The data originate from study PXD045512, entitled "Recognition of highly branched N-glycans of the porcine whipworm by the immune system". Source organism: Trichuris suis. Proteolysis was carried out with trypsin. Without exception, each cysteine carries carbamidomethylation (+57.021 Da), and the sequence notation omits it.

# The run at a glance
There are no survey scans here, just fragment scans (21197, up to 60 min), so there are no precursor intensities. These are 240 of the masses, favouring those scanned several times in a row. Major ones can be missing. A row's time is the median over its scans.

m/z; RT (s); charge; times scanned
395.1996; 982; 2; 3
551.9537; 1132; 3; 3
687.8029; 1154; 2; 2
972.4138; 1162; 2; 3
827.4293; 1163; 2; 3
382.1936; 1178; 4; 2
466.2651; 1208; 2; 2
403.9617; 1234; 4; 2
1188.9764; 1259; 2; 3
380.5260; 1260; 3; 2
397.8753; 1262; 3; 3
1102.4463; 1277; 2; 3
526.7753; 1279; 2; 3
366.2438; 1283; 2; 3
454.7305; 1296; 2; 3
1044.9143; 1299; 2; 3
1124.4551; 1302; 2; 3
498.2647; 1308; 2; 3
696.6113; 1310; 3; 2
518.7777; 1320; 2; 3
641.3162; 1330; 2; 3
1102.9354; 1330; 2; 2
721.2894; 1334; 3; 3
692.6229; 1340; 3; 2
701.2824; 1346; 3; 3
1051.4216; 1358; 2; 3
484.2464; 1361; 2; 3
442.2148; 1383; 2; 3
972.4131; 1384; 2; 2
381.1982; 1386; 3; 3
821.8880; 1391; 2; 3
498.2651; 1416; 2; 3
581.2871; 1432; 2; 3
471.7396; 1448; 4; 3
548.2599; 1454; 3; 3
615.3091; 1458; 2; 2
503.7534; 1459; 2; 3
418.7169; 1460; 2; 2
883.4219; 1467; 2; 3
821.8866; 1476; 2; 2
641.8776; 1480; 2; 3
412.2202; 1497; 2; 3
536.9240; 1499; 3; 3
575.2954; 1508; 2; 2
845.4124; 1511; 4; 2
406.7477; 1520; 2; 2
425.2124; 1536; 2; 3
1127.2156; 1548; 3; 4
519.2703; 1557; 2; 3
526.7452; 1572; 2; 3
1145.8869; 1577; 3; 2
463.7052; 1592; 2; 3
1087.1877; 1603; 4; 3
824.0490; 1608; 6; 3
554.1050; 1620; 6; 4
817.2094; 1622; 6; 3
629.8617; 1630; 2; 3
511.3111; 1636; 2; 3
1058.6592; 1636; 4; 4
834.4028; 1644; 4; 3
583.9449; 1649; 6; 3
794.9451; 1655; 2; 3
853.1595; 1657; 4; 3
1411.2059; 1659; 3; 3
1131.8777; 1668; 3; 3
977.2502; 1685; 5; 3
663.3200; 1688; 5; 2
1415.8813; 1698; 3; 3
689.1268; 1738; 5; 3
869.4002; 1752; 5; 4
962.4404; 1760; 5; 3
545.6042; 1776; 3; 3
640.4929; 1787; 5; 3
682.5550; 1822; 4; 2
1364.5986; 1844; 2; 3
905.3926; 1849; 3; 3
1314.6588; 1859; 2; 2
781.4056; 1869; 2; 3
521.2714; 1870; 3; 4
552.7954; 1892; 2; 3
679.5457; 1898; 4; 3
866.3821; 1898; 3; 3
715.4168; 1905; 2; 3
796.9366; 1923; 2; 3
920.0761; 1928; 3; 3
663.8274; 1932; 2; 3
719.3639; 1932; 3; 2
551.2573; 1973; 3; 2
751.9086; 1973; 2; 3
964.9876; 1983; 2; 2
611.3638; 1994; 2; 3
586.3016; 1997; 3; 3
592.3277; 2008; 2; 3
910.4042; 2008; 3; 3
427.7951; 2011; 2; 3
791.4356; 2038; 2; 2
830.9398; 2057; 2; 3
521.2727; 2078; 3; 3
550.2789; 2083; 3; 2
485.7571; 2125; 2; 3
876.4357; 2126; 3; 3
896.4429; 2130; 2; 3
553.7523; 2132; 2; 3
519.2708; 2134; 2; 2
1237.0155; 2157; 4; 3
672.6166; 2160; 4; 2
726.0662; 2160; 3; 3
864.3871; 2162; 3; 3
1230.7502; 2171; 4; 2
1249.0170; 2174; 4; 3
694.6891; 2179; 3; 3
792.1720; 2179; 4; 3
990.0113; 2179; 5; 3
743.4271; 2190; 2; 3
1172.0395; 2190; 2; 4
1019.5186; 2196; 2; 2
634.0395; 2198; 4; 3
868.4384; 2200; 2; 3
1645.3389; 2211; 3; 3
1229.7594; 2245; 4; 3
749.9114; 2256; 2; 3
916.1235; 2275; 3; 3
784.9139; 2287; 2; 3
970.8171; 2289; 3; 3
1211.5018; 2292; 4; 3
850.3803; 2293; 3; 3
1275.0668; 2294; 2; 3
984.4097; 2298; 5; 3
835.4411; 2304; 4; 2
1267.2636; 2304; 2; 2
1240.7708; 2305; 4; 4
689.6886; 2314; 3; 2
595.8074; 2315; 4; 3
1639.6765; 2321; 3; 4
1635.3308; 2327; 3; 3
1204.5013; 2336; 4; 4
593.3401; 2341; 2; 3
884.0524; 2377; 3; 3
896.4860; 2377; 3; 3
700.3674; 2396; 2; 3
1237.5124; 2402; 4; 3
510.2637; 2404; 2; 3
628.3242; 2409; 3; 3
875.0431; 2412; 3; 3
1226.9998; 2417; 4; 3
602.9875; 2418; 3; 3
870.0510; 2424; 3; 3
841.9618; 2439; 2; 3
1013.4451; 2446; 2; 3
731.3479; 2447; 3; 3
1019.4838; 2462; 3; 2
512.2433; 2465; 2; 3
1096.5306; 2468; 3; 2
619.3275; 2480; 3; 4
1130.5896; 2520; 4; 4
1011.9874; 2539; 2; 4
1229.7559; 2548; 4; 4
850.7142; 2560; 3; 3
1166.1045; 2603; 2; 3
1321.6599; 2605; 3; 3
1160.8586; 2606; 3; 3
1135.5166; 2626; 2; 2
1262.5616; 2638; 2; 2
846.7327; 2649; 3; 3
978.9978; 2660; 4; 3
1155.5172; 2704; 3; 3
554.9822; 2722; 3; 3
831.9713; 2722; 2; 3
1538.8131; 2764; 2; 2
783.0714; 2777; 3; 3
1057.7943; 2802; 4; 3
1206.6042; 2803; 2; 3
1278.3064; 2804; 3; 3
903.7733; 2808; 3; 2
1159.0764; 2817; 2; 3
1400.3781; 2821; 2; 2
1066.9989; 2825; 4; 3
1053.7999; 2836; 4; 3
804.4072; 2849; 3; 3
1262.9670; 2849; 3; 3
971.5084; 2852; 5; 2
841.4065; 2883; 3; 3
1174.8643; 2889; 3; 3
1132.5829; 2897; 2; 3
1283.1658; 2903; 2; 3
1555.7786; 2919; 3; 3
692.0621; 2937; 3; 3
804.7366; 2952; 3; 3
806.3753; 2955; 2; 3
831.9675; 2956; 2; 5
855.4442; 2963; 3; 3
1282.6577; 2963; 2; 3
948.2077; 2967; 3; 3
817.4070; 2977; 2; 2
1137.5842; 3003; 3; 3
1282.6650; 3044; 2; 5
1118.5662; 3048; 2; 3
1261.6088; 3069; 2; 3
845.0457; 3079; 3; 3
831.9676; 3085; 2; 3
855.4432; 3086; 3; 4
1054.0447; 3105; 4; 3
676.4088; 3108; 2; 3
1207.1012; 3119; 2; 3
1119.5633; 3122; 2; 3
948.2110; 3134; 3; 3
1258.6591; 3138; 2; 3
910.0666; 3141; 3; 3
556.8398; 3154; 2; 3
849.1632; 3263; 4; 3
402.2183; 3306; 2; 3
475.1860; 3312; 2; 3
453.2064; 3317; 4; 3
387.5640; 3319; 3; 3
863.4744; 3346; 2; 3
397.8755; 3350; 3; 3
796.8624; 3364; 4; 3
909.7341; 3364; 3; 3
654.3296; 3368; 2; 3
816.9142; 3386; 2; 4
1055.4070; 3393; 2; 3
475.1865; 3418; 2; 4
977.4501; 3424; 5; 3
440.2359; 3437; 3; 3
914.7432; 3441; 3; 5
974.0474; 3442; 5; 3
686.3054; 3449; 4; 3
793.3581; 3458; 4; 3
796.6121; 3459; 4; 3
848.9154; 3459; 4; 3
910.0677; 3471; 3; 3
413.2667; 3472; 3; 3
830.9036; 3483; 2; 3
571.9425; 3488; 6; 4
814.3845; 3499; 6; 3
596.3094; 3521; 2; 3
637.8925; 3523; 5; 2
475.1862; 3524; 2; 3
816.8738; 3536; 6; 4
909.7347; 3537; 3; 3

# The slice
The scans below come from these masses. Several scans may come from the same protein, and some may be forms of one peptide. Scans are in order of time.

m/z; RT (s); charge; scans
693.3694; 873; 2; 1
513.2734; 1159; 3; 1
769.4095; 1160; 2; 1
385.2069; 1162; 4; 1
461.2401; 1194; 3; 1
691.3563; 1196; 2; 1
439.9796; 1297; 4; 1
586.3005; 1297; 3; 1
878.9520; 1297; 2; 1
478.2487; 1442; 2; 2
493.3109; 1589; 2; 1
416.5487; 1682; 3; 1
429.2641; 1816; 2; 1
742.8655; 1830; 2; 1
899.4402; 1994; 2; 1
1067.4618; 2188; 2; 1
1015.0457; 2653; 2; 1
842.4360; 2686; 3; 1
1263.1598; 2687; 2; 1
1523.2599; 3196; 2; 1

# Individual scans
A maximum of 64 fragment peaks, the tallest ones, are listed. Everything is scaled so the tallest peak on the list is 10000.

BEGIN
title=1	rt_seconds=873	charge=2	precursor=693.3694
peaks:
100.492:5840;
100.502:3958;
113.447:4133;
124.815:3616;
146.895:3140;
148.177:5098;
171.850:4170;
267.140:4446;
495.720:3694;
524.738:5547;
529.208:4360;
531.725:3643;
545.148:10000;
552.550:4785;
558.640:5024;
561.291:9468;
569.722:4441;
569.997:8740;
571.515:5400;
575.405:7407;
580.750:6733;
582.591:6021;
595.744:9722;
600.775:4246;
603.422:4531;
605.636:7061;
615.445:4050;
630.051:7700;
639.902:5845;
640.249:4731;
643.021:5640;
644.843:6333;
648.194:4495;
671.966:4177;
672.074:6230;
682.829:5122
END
Assignments: nothing assigned
Call: not identified

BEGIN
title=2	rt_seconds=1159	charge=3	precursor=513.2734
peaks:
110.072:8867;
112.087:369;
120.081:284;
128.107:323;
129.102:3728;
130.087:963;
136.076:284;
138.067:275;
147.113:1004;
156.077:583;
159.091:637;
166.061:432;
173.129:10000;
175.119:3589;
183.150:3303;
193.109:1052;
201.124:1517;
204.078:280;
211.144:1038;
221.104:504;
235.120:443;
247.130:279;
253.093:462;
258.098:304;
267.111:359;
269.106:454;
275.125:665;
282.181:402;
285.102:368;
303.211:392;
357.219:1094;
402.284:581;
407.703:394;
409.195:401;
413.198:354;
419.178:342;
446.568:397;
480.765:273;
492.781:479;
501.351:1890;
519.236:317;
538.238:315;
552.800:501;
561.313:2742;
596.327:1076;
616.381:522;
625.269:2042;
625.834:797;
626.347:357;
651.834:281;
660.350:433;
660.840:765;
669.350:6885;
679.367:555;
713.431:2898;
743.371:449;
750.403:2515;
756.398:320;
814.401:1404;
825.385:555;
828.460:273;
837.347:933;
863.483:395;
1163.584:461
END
Assignments:
mz,ion
175.12,y1 +R
303.21,y2 +K
402.28,y3 +V
501.35,y4 +V
616.38,y5 +D
713.43,y6 +P
357.22,y6²⁺
828.46,y7 +D
492.78,y8²⁺ +R
561.31,y9²⁺ +H
625.83,y10²⁺ +E
669.35,y11²⁺ +S
446.57,y11³⁺
201.12,b2 +SL
825.39,b7
413.20,b7²⁺
519.24,b9²⁺ +PD
552.80,y9-NH3²⁺
660.35,y11-H2O²⁺
660.84,y11-NH3²⁺
173.13,a2
267.11,int EH
409.20,int HRD
538.24,int EHRD
110.07,H immonium
112.09,R-NH3 immonium
Call: SLSEHRDPDVVKR
Assignment confidence: 0.99
Protein: RING-type domain-containing protein (M513_06731, A0A085M554)

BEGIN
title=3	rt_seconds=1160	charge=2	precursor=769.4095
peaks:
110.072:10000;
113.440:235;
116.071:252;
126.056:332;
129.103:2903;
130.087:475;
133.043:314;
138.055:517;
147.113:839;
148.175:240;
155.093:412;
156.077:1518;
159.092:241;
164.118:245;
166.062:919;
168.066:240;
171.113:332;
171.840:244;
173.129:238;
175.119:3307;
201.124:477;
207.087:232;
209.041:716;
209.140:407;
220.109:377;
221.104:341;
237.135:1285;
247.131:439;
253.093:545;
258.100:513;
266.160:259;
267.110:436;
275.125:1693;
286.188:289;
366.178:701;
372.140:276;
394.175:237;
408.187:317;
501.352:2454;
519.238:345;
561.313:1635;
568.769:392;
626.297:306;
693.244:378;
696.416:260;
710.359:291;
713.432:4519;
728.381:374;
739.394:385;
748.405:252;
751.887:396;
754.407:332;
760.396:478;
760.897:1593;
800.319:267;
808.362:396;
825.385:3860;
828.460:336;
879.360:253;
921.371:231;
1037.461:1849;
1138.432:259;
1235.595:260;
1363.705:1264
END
The same neutral mass as scan 2, at another charge and at about the same time. The peaks in common include that scan's b2, b7, b9²⁺, y1, y4, y6, y7 and y9²⁺.
Assignments:
mz,ion
175.12,y1 +R
501.35,y4 +VVK
713.43,y6 +PD
828.46,y7 +D
561.31,y9²⁺ +HR
201.12,b2 +SL
710.36,b6
825.39,b7 +D
1037.46,b9 +PD
519.24,b9²⁺
568.77,b10²⁺ +V
1235.60,b11 +V
1363.71,b12 +K
286.19,y2-NH3
808.36,b7-NH3
173.13,a2
760.40,parent-H2O²⁺
760.90,parent-NH3²⁺
267.11,int EH
110.07,H immonium
Call: SLSEHRDPDVVKR
Assignment confidence: 0.99
Protein: RING-type domain-containing protein (M513_06731, A0A085M554)

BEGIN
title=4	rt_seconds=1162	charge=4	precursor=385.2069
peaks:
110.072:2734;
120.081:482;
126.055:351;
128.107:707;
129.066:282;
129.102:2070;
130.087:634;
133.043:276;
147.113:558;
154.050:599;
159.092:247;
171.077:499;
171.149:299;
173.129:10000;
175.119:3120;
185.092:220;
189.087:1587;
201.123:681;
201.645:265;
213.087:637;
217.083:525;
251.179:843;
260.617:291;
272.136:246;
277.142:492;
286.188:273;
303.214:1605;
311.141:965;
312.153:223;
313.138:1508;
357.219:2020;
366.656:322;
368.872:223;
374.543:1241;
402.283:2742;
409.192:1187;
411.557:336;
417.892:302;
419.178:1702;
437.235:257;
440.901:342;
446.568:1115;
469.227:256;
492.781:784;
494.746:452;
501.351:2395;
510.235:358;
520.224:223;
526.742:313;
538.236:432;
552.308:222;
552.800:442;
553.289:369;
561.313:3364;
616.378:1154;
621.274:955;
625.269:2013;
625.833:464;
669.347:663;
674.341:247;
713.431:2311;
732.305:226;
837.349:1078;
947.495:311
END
Same neutral mass as scan 2, in a different charge state and at about the same time. Shared peaks include that scan's y5, y6, y6²⁺, y8²⁺, y9²⁺, y10²⁺, y11²⁺ and y11³⁺.
Assignments:
mz,ion
175.12,y1 +R
303.21,y2 +K
402.28,y3 +V
201.65,y3²⁺
501.35,y4 +V
251.18,y4²⁺
616.38,y5 +D
713.43,y6 +P
357.22,y6²⁺
492.78,y8²⁺ +RD
561.31,y9²⁺ +H
374.54,y9³⁺
625.83,y10²⁺ +E
669.35,y11²⁺ +S
446.57,y11³⁺
201.12,b2 +SL
286.19,y2-NH3
552.31,y9-H2O²⁺
552.80,y9-NH3²⁺
510.24,b9-H2O²⁺
173.13,a2
185.09,int DP-CO
189.09,int SE-CO
213.09,int DP
217.08,int SE
272.14,int RD
312.15,int PDV
409.19,int HRD
538.24,int EHRD
110.07,H immonium
Call: SLSEHRDPDVVKR
Assignment confidence: 0.99
Protein: RING-type domain-containing protein (M513_06731, A0A085M554)

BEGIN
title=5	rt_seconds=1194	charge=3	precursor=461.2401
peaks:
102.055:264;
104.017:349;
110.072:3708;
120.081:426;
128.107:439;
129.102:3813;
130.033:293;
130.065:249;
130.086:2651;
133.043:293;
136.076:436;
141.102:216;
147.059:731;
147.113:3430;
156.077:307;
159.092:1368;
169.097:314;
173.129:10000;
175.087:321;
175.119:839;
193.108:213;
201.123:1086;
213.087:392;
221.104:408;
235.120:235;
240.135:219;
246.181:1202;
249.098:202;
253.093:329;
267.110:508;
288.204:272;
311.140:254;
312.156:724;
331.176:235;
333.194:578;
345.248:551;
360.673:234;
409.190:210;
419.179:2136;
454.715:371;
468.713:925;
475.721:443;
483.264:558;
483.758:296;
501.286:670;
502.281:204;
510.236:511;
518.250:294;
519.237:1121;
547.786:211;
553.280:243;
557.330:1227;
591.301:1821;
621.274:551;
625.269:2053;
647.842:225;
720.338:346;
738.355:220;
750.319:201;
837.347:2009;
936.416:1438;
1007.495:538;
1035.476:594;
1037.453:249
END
Relative to scan 2, this peptide measures about 156.10 Da lighter. Recurring here: scan 2's b2 and b9²⁺. Moved by the same mass, divided by the ion's charge: scan 2's y2 to 147.11 (y1 here), y3 to 246.18 (y2 here), y4 to 345.25 (y3 here), y6 to 557.33 (y5 here), y9²⁺ to 483.26 (y8²⁺ here).
Assignments:
mz,ion
147.11,y1 +K
246.18,y2 +V
345.25,y3 +V
173.13,y3²⁺
557.33,y5 +PD
483.26,y8²⁺ +HRD
547.79,y9²⁺ +E
591.30,y10²⁺ +S
647.84,y11²⁺ +L
201.12,b2 +SL
519.24,b9²⁺
129.10,y1-H2O
130.09,y1-NH3
510.24,b9-H2O²⁺
213.09,int DP
249.10,int EH-H2O
267.11,int EH
312.16,int PDV
102.06,E immonium
110.07,H immonium
Call: SLSEHRDPDVVK
Assignment confidence: 0.99
Protein: RING-type domain-containing protein (M513_06731, A0A085M554)

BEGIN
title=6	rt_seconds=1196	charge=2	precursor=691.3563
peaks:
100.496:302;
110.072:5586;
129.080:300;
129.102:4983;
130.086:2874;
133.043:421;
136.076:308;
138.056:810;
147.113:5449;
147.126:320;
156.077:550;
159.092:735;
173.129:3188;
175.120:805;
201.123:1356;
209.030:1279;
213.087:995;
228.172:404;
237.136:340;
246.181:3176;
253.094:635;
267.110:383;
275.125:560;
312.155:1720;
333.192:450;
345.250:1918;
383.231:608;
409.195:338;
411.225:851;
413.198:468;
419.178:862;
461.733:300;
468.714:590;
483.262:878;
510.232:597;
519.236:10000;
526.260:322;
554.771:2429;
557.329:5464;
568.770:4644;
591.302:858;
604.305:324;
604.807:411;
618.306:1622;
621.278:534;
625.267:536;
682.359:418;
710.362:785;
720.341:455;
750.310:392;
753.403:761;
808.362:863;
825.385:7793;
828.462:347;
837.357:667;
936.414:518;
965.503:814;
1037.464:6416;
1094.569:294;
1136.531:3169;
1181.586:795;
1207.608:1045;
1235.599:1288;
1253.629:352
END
The same neutral mass as scan 5, in a different charge state and at about the same time. Recurring here: that scan's b2, b9²⁺, y1, y2, y3, y5, y8²⁺ and y10²⁺.
Assignments:
mz,ion
147.11,y1 +K
246.18,y2 +V
345.25,y3 +V
557.33,y5 +PD
828.46,y7 +RD
483.26,y8²⁺ +H
1094.57,y9 +E
1181.59,y10 +S
591.30,y10²⁺
201.12,b2 +SL
710.36,b6
825.39,b7 +D
413.20,b7²⁺
1037.46,b9 +PD
519.24,b9²⁺
1136.53,b10 +V
568.77,b10²⁺
1235.60,b11 +V
618.31,b11²⁺
129.10,y1-H2O
130.09,y1-NH3
228.17,y2-H2O
808.36,b7-NH3
510.23,b9-H2O²⁺
173.13,a2
1207.61,a11
682.36,parent-H2O²⁺
213.09,int DP
267.11,int EH
312.16,int PDV
409.20,int HRD
411.23,int PDVV
110.07,H immonium
Call: SLSEHRDPDVVK
Assignment confidence: 0.99
Protein: RING-type domain-containing protein (M513_06731, A0A085M554)

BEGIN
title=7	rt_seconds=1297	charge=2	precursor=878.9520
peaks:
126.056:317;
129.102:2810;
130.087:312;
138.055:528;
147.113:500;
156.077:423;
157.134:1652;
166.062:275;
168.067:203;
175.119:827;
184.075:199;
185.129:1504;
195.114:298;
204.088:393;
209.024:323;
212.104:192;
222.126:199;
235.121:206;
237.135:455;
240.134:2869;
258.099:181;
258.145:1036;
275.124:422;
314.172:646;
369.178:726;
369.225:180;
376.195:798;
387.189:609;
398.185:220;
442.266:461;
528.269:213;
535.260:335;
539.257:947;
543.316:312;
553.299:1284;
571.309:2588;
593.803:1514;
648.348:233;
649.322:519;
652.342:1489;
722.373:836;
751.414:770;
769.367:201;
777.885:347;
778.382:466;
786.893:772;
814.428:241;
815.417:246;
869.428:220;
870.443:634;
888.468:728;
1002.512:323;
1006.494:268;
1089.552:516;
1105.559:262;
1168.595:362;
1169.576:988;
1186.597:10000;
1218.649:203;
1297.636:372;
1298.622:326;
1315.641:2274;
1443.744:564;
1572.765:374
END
Assignments:
mz,ion
175.12,y1 +R
376.20,y3 +SN
539.26,y4 +Y
652.34,y5 +L
751.41,y6 +V
888.47,y7 +H
1002.51,y8 +N
1089.55,y9 +S
1186.60,y10 +P
593.80,y10²⁺
1315.64,y11 +E
1443.74,y12 +K
722.37,y12²⁺
1572.77,y13 +E
786.89,y13²⁺
185.13,b2 +AI
314.17,b3 +E
442.27,b4 +K
571.31,b5 +E
1006.49,b9
1105.56,b10 +V
1218.65,b11 +L
1168.60,y10-H2O
1169.58,y10-NH3
1297.64,y11-H2O
1298.62,y11-NH3
649.32,y11-H2O²⁺
777.89,y13-H2O²⁺
778.38,y13-NH3²⁺
553.30,b5-H2O
157.13,a2
543.32,a5
870.44,parent-NH3²⁺
237.14,int HV
240.13,int EK-H2O
258.15,int EK
369.18,int EKE-H2O
387.19,int EKE
535.26,int PSNHV
648.35,int PSNHVL
Call: AIEKEPSNHVLYSNR
Assignment confidence: 0.99
Protein: RING-type domain-containing protein (M513_06731, A0A085M554)

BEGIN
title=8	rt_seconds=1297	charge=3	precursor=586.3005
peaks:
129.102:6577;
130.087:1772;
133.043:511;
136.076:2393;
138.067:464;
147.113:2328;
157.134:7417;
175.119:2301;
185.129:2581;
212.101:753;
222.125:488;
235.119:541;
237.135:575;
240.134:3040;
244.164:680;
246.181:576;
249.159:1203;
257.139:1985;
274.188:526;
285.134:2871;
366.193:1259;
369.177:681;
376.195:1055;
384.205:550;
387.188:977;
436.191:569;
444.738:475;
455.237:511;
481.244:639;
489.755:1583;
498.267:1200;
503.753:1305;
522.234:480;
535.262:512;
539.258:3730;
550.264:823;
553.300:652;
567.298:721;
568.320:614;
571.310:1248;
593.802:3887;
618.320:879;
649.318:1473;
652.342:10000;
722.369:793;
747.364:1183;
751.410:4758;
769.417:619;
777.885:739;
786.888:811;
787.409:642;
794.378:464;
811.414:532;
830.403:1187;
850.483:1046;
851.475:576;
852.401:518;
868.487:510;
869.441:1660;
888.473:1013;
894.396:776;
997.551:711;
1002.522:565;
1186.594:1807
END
Same neutral mass as scan 7, in a different charge state and at about the same time. Recurring here: scan 7's y5, y6, y7, y8, y10, y10²⁺, y12²⁺ and y13²⁺.
Assignments:
mz,ion
175.12,y1 +R
376.20,y3 +SN
539.26,y4 +Y
652.34,y5 +L
751.41,y6 +V
888.47,y7 +H
444.74,y7²⁺
1002.52,y8 +N
1186.59,y10 +PS
593.80,y10²⁺
722.37,y12²⁺ +KE
786.89,y13²⁺ +E
185.13,b2 +AI
571.31,b5 +EKE
869.44,b8 +PSN
503.75,b9²⁺ +H
522.23,y4-NH3
649.32,y11-H2O²⁺
777.89,y13-H2O²⁺
553.30,b5-H2O
852.40,b8-NH3
157.13,a2
237.14,int HV
369.18,int EKE-H2O
387.19,int EKE
436.19,int PSNH
535.26,int PSNHV
136.08,Y immonium
Call: AIEKEPSNHVLYSNR
Assignment confidence: 0.90
Protein: RING-type domain-containing protein (M513_06731, A0A085M554)

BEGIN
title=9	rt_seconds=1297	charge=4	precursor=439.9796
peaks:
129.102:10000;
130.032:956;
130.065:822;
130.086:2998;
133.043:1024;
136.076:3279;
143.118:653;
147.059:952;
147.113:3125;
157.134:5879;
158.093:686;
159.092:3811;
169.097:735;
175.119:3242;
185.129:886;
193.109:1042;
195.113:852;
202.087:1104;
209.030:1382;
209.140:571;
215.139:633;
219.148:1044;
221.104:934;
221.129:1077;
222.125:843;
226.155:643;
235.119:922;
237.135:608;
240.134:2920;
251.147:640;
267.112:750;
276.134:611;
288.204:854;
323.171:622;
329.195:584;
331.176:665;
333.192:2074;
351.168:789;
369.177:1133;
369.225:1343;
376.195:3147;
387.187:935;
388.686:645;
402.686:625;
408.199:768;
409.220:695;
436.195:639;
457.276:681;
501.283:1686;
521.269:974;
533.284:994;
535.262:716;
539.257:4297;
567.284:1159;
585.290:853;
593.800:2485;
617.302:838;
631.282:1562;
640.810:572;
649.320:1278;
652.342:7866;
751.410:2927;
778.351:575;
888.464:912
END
The same neutral mass as scan 7, at another charge and at about the same time. Shared peaks include scan 7's b2, y1, y3, y4, y5, y6, y7 and y10²⁺.
Assignments:
mz,ion
175.12,y1 +R
376.20,y3 +SN
539.26,y4 +Y
652.34,y5 +L
751.41,y6 +V
888.46,y7 +H
593.80,y10²⁺ +PSN
185.13,b2 +AI
158.09,y1-NH3
585.29,y10-NH3²⁺
649.32,y11-H2O²⁺
157.13,a2
369.18,int EKE-H2O
387.19,int EKE
436.20,int PSNH
535.26,int PSNHV
136.08,Y immonium
Call: AIEKEPSNHVLYSNR
Assignment confidence: 0.99
Protein: RING-type domain-containing protein (M513_06731, A0A085M554)

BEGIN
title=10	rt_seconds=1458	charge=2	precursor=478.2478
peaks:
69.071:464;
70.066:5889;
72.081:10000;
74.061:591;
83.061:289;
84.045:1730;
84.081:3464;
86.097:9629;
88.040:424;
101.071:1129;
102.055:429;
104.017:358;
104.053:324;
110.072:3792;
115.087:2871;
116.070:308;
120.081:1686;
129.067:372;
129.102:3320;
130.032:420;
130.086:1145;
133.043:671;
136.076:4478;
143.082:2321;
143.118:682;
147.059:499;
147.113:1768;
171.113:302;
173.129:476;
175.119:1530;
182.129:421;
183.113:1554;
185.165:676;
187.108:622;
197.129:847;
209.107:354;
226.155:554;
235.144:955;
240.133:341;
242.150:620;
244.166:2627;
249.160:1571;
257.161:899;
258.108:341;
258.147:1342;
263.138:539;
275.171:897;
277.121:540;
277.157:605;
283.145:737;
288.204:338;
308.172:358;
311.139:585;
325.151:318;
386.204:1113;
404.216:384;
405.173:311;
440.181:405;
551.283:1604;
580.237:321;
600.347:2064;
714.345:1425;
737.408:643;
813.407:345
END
Assignments:
mz,ion
147.11,y1 +K
275.17,y2 +Q
404.22,y3 +E
551.28,y4 +F
714.35,y5 +Y
813.41,y6 +V
143.08,b2 +AA
242.15,b3 +V
129.10,y1-H2O
130.09,y1-NH3
257.16,y2-H2O
258.15,y2-NH3
386.20,y3-H2O
115.09,a2
440.18,int YFE
72.08,V immonium
84.05,E-H2O immonium
84.08,K-NH3 immonium
101.07,Q immonium
102.06,E immonium
120.08,F immonium
136.08,Y immonium
Call: AAVYFEQK
Assignment confidence: 0.99
Protein: RING-type domain-containing protein (M513_06731, A0A085M554)

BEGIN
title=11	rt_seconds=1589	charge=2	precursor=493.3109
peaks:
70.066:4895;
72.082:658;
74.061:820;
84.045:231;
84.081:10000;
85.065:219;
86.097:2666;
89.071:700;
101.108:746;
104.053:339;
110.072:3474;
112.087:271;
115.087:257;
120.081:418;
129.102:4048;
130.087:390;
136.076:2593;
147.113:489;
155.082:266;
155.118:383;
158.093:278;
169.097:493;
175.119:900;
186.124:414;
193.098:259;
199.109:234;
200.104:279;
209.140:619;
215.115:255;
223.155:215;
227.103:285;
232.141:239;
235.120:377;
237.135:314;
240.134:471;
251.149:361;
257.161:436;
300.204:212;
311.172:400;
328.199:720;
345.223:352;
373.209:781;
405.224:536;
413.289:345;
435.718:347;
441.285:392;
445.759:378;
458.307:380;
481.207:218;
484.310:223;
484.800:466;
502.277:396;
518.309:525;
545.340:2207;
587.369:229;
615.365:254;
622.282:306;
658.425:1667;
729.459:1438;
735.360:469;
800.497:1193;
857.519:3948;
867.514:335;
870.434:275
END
Assignments:
mz,ion
175.12,y1 +R
232.14,y2 +G
345.22,y3 +L
458.31,y4 +L
545.34,y5 +S
658.43,y6 +L
729.46,y7 +A
800.50,y8 +A
857.52,y9 +G
186.12,b2 +KG
257.16,b3 +A
328.20,b4 +A
441.29,b5 +L
158.09,y1-NH3
215.12,y2-NH3
169.10,b2-NH3
240.13,b3-NH3
311.17,b4-NH3
101.11,a1
300.20,a4
413.29,a5
484.31,parent-H2O²⁺
484.80,parent-NH3²⁺
200.10,int GAA
84.08,K-NH3 immonium
86.10,L/I immonium
112.09,R-NH3 immonium
Call: KGAALSLLGR
Assignment confidence: 0.99
Protein: RING-type domain-containing protein (M513_06731, A0A085M554)

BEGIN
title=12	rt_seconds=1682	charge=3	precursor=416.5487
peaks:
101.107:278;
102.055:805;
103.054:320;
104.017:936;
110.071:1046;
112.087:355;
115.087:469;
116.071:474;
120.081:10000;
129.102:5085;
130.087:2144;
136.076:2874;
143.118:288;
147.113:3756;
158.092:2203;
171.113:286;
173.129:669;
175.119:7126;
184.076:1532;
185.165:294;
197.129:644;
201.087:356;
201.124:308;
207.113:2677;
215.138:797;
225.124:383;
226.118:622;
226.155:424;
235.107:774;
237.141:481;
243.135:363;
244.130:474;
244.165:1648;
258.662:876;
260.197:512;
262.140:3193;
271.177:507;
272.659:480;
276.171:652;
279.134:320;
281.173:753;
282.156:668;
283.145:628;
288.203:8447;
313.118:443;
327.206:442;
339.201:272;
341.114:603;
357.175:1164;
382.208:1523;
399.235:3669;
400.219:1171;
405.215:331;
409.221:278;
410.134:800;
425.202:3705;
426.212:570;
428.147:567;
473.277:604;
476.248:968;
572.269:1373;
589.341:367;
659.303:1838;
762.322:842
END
Assignments:
mz,ion
147.11,y1 +K
262.14,y2 +D
425.20,y3 +Y
572.27,y4 +F
659.30,y5 +S
276.17,b2 +FK
405.22,b3 +E
476.25,b4 +A
589.34,b5 +L
129.10,y1-H2O
130.09,y1-NH3
244.13,y2-H2O
101.11,K immonium
102.06,E immonium
120.08,F immonium
136.08,Y immonium
Call: FKEALSFYDK
Assignment confidence: 0.99
Protein: RING-type domain-containing protein (M513_06731, A0A085M554)

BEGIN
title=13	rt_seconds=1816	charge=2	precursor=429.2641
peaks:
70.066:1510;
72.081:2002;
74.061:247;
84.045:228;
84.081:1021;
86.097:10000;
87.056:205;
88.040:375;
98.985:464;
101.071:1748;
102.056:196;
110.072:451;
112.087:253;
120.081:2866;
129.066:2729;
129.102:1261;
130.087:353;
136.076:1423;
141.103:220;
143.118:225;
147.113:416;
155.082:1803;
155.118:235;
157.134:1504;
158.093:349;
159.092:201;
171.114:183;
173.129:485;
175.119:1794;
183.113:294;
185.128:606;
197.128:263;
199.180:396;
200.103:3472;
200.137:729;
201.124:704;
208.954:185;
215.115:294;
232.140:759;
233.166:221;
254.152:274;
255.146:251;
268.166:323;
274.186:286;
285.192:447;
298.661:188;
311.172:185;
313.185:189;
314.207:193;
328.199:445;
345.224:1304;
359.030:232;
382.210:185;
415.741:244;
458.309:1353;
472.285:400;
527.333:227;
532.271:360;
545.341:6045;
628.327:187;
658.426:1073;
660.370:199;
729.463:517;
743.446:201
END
Relative to scan 11, this peptide measures about 128.09 Da lighter. Recurring here: that scan's y1, y2, y3, y4, y5, y6 and y7. Shifted by that mass: that scan's b3 to 129.07 (b2 here), b4 to 200.10 (b3 here), b5 to 313.19 (b4 here).
Assignments:
mz,ion
175.12,y1 +R
232.14,y2 +G
345.22,y3 +L
458.31,y4 +L
545.34,y5 +S
658.43,y6 +L
729.46,y7 +A
129.07,b2 +GA
200.10,b3 +A
313.19,b4 +L
158.09,y1-NH3
215.12,y2-NH3
328.20,y3-NH3
527.33,y5-H2O
382.21,b5-H2O
101.07,a2
285.19,a4
143.12,int LG-CO
157.13,int AL-CO
171.11,int LG
173.13,int LS-CO
183.11,int LS-H2O
185.13,int AL
201.12,int LS
314.21,int LSL
86.10,L/I immonium
112.09,R-NH3 immonium
Call: GAALSLLGR
Assignment confidence: 0.99
Protein: RING-type domain-containing protein (M513_06731, A0A085M554)

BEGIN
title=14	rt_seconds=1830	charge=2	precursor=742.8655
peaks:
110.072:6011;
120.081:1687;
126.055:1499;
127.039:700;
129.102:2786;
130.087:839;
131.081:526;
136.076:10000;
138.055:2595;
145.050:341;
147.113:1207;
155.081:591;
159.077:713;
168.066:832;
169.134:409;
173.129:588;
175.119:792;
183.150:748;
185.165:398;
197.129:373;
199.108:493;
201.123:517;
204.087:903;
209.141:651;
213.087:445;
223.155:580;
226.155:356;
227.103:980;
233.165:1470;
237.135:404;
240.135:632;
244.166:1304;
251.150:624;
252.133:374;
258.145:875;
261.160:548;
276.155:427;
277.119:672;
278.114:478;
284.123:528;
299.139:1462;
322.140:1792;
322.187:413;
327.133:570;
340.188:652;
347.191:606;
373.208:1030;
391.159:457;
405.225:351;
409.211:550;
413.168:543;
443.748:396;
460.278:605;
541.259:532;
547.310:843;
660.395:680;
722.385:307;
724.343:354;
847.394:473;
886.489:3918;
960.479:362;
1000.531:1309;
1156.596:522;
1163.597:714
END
Assignments:
mz,ion
147.11,y1 +K
276.16,y2 +E
347.19,y3 +A
460.28,y4 +L
547.31,y5 +S
660.40,y6 +L
886.49,y8 +PE
443.75,y8²⁺
1000.53,y9 +N
1163.60,y10 +Y
159.08,b2 +SA
322.14,b3 +Y
129.10,y1-H2O
130.09,y1-NH3
258.15,y2-H2O
322.19,y6-NH3²⁺
131.08,a2
340.19,int PEL
136.08,Y immonium
Call: SAYYNPELSLAEK
Assignment confidence: 0.99
Protein: RING-type domain-containing protein (M513_06731, A0A085M554)

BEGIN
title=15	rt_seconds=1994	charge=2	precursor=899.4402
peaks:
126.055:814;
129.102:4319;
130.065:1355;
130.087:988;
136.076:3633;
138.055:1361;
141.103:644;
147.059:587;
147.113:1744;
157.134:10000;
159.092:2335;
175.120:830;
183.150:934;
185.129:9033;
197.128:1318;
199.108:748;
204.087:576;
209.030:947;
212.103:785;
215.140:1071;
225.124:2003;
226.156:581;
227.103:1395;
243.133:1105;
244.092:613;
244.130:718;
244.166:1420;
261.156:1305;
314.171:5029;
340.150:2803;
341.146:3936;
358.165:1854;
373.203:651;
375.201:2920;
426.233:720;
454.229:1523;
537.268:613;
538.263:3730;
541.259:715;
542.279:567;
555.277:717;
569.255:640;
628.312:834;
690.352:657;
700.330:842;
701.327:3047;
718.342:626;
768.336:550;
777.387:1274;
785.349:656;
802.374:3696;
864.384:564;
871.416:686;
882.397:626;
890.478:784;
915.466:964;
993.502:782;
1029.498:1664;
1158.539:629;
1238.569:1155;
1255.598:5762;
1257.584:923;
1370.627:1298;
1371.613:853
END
Assignments:
mz,ion
147.11,y1 +K
261.16,y2 +N
375.20,y3 +N
538.26,y4 +Y
701.33,y5 +Y
802.37,y6 +T
915.47,y7 +I
1029.50,y8 +N
1158.54,y9 +E
1255.60,y10 +P
1370.63,y11 +D
185.13,b2 +AI
314.17,b3 +E
542.28,b5 +LD
129.10,y1-H2O
130.09,y1-NH3
244.13,y2-NH3
785.35,y6-NH3
1238.57,y10-NH3
157.13,a2
197.13,int IT-H2O
199.11,int PE-CO
215.14,int IT
225.12,int IE-H2O
227.10,int PE
243.13,int IE
244.09,int EN
341.15,int PEN
454.23,int PENI
555.28,int PENIT
718.34,int PENITY
136.08,Y immonium
Call: AIELDPENITYYNNK at M+1
Assignment confidence: 0.99
Protein: RING-type domain-containing protein (M513_06731, A0A085M554)

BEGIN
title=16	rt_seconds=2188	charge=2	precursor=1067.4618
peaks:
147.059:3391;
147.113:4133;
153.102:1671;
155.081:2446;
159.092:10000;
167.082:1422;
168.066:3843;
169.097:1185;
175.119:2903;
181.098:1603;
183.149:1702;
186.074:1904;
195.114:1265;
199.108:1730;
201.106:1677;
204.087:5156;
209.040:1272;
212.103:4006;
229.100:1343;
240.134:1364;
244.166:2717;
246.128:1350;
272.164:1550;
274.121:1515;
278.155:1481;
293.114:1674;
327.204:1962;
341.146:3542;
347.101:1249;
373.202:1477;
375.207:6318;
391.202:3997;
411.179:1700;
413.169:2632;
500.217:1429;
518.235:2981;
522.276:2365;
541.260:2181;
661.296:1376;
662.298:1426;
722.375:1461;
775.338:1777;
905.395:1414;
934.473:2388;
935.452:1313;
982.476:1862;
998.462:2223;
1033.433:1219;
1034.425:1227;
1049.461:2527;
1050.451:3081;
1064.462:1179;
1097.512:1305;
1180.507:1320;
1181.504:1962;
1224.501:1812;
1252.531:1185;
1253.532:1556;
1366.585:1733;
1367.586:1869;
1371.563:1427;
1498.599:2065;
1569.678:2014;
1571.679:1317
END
Assignments:
mz,ion
175.12,y1 +R
661.30,y5
775.34,y6 +N
1033.43,y8 +EE
1180.51,y9 +F
272.16,b3 +TGL
244.17,a3
662.30,y5+i
1181.50,y9+i
Call: TGLYEAMN[+0.9840]AFEENPEEMR at M+2
Assignment confidence: 0.35
Competing matches: TGLYEAMNAFEENPEEMR at M+3 - 0.25
The extra dalton could be deamidation or an isotope peak.
Protein: RING-type domain-containing protein (M513_06731, A0A085M554), if the peptide is right

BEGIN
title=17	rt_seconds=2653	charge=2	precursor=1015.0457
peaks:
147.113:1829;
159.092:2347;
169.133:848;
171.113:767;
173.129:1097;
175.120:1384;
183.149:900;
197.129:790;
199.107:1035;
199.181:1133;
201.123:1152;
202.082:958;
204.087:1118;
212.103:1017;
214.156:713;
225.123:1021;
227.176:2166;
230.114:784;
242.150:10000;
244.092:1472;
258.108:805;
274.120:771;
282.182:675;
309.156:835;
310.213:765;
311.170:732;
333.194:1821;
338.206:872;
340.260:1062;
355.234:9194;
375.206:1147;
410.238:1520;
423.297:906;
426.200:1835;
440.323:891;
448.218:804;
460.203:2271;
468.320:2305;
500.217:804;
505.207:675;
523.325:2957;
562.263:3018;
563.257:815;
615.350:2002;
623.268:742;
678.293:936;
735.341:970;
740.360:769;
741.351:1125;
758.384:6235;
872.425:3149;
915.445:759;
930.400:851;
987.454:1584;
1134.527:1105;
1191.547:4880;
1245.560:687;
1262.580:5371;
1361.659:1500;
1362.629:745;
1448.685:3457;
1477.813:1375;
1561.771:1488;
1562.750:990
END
Assignments:
mz,ion
147.11,y1 +K
333.19,y2 +W
448.22,y3 +D
562.26,y4 +N
758.38,y6 +PV
872.43,y7 +N
987.45,y8 +D
1134.53,y9 +F
1191.55,y10 +G
1262.58,y11 +A
1361.66,y12 +V
1448.69,y13 +S
1561.77,y14 +L
242.15,b2 +LQ
355.23,b3 +L
468.32,b4 +L
741.35,y6-NH3
1245.56,y11-NH3
225.12,b2-NH3
338.21,b3-NH3
214.16,a2
440.32,a4
169.13,int PV-CO
171.11,int VA
173.13,int LS-CO
197.13,int PV
199.18,int LL-CO
201.12,int LS
212.10,int NP
227.18,int LL
311.17,int NPV
340.26,int LLL
375.21,int VAGF
426.20,int DNPV
159.09,W immonium
Call: LQLLLSVAGFDNPVNDWK
Assignment confidence: 0.99
Protein: RING-type domain-containing protein (M513_06731, A0A085M554)

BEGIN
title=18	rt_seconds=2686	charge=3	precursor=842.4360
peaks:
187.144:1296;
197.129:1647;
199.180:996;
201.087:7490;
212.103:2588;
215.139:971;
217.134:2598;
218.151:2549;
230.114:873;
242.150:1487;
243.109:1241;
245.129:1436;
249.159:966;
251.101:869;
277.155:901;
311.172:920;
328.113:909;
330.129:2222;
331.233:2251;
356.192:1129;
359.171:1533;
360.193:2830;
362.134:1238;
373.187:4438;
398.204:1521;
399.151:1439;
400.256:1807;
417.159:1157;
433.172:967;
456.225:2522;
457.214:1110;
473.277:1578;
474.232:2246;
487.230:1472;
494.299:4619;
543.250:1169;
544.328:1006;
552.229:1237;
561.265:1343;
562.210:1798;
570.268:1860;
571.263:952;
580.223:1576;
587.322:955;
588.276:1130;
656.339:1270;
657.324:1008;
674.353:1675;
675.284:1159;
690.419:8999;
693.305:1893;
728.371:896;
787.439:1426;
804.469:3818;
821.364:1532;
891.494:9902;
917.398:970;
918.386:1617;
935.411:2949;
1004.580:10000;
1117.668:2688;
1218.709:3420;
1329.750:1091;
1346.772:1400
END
Assignments:
mz,ion
218.15,y2 +AK
331.23,y3 +L
494.30,y4 +Y
690.42,y6 +PV
804.47,y7 +N
891.49,y8 +S
1004.58,y9 +L
1117.67,y10 +L
1218.71,y11 +T
1346.77,y12 +Q
201.09,b2 +AE
330.13,b3 +E
417.16,b4 +S
580.22,b5 +Y
693.31,b6 +L
821.36,b7 +Q
935.41,b8 +N
787.44,y7-NH3
1329.75,y12-NH3
399.15,b4-H2O
562.21,b5-H2O
917.40,b8-H2O
918.39,b8-NH3
552.23,a5
187.14,int TL-CO
197.13,int PV
212.10,int NP
215.14,int TL
217.13,int PF-CO
230.11,int QT
242.15,int LQ
243.11,int QN
245.13,int PF
249.16,int YL-CO
251.10,int SY
277.16,int YL
311.17,int NPV
356.19,int LQN
359.17,int NPF
360.19,int PVY
373.19,int PFQ
398.20,int SNPV
473.28,int PVYL
474.23,int PFQT
487.23,int QNPF
587.32,int PFQTL
Call: AEESYLQNPFQTLLSNPVYLAK
Assignment confidence: 0.99
Protein: RING-type domain-containing protein (M513_06731, A0A085M554)

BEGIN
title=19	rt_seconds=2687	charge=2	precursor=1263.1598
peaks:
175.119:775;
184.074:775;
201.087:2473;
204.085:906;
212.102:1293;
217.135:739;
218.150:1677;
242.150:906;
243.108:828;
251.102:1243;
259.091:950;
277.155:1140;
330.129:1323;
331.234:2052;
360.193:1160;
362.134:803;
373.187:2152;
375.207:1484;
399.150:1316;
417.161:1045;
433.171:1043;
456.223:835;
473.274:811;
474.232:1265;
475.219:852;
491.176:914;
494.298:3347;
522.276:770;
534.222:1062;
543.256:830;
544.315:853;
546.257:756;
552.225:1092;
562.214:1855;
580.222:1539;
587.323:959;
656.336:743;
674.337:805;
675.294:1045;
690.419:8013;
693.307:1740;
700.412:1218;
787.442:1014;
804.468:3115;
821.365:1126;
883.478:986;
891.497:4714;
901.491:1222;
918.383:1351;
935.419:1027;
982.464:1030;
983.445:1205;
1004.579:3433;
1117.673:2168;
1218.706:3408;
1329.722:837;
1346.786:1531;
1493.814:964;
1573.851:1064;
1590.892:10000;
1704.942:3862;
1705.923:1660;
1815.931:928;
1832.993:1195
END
Same neutral mass as scan 18, in a different charge state and at about the same time. The peaks in common include scan 18's y4, y6, y7, y8, y9, y10, y11 and y12.
Assignments:
mz,ion
218.15,y2 +AK
331.23,y3 +L
494.30,y4 +Y
690.42,y6 +PV
804.47,y7 +N
891.50,y8 +S
1004.58,y9 +L
1117.67,y10 +L
1218.71,y11 +T
1346.79,y12 +Q
1493.81,y13 +F
1590.89,y14 +P
1704.94,y15 +N
1832.99,y16 +Q
201.09,b2 +AE
330.13,b3 +E
417.16,b4 +S
580.22,b5 +Y
693.31,b6 +L
821.37,b7 +Q
935.42,b8 +N
787.44,y7-NH3
1329.72,y12-NH3
1573.85,y14-NH3
1815.93,y16-NH3
399.15,b4-H2O
562.21,b5-H2O
675.29,b6-H2O
918.38,b8-NH3
212.10,int NP
242.15,int LQ
243.11,int QN
251.10,int SY
259.09,int EE
277.16,int YL
360.19,int PVY
373.19,int PFQ
473.27,int PVYL
474.23,int PFQT
544.32,int PVYLA
587.32,int PFQTL
Call: AEESYLQNPFQTLLSNPVYLAK
Assignment confidence: 0.90
Protein: RING-type domain-containing protein (M513_06731, A0A085M554)

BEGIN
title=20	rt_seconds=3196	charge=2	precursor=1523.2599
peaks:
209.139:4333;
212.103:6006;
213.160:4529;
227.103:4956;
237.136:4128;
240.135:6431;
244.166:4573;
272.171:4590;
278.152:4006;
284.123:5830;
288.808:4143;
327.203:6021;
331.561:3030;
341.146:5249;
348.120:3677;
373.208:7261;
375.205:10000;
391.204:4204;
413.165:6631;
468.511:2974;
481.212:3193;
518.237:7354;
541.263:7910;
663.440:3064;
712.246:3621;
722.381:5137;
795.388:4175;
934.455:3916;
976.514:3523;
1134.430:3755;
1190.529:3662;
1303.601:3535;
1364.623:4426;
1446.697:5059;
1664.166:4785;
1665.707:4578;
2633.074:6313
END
Assignments: nothing assigned
Call: no confident match

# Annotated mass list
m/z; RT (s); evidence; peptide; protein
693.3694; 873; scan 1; unlabelled; -
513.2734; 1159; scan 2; SLSEHRDPDVVKR; RING-type domain-containing protein (A0A085M554)
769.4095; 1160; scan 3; SLSEHRDPDVVKR; RING-type domain-containing protein (A0A085M554)
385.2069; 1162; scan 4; SLSEHRDPDVVKR; RING-type domain-containing protein (A0A085M554)
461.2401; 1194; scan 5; SLSEHRDPDVVK; RING-type domain-containing protein (A0A085M554)
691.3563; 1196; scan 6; SLSEHRDPDVVK; RING-type domain-containing protein (A0A085M554)
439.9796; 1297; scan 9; AIEKEPSNHVLYSNR; RING-type domain-containing protein (A0A085M554)
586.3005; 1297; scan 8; AIEKEPSNHVLYSNR; RING-type domain-containing protein (A0A085M554)
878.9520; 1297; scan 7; AIEKEPSNHVLYSNR; RING-type domain-containing protein (A0A085M554)
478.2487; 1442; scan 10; AAVYFEQK; RING-type domain-containing protein (A0A085M554)
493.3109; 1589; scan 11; KGAALSLLGR; RING-type domain-containing protein (A0A085M554)
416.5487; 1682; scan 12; FKEALSFYDK; RING-type domain-containing protein (A0A085M554)
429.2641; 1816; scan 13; GAALSLLGR; RING-type domain-containing protein (A0A085M554)
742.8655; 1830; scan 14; SAYYNPELSLAEK; RING-type domain-containing protein (A0A085M554)
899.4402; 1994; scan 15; AIELDPENITYYNNK at M+1; RING-type domain-containing protein (A0A085M554)
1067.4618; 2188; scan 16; TGLYEAMN[+0.9840]AFEENPEEMR at M+2 (only a guess); RING-type domain-containing protein (A0A085M554), if the peptide is right
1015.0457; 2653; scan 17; LQLLLSVAGFDNPVNDWK; RING-type domain-containing protein (A0A085M554)
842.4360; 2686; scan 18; AEESYLQNPFQTLLSNPVYLAK; RING-type domain-containing protein (A0A085M554)
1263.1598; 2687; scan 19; AEESYLQNPFQTLLSNPVYLAK; RING-type domain-containing protein (A0A085M554)
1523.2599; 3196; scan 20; unlabelled; -

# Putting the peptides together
- Scans 2, 3, 4, 5, 6, 7, 8, 9, 10, 11, 12, 13, 14, 15, 17, 18 and 19: 11 peptides of RING-type domain-containing protein (M513_06731, A0A085M554). These scans cover residues 44-58, 92-101, 128-149, 184-201, 251-273, 316-338 and 352-364 of its 686 residues. Scan 16 may belong here too.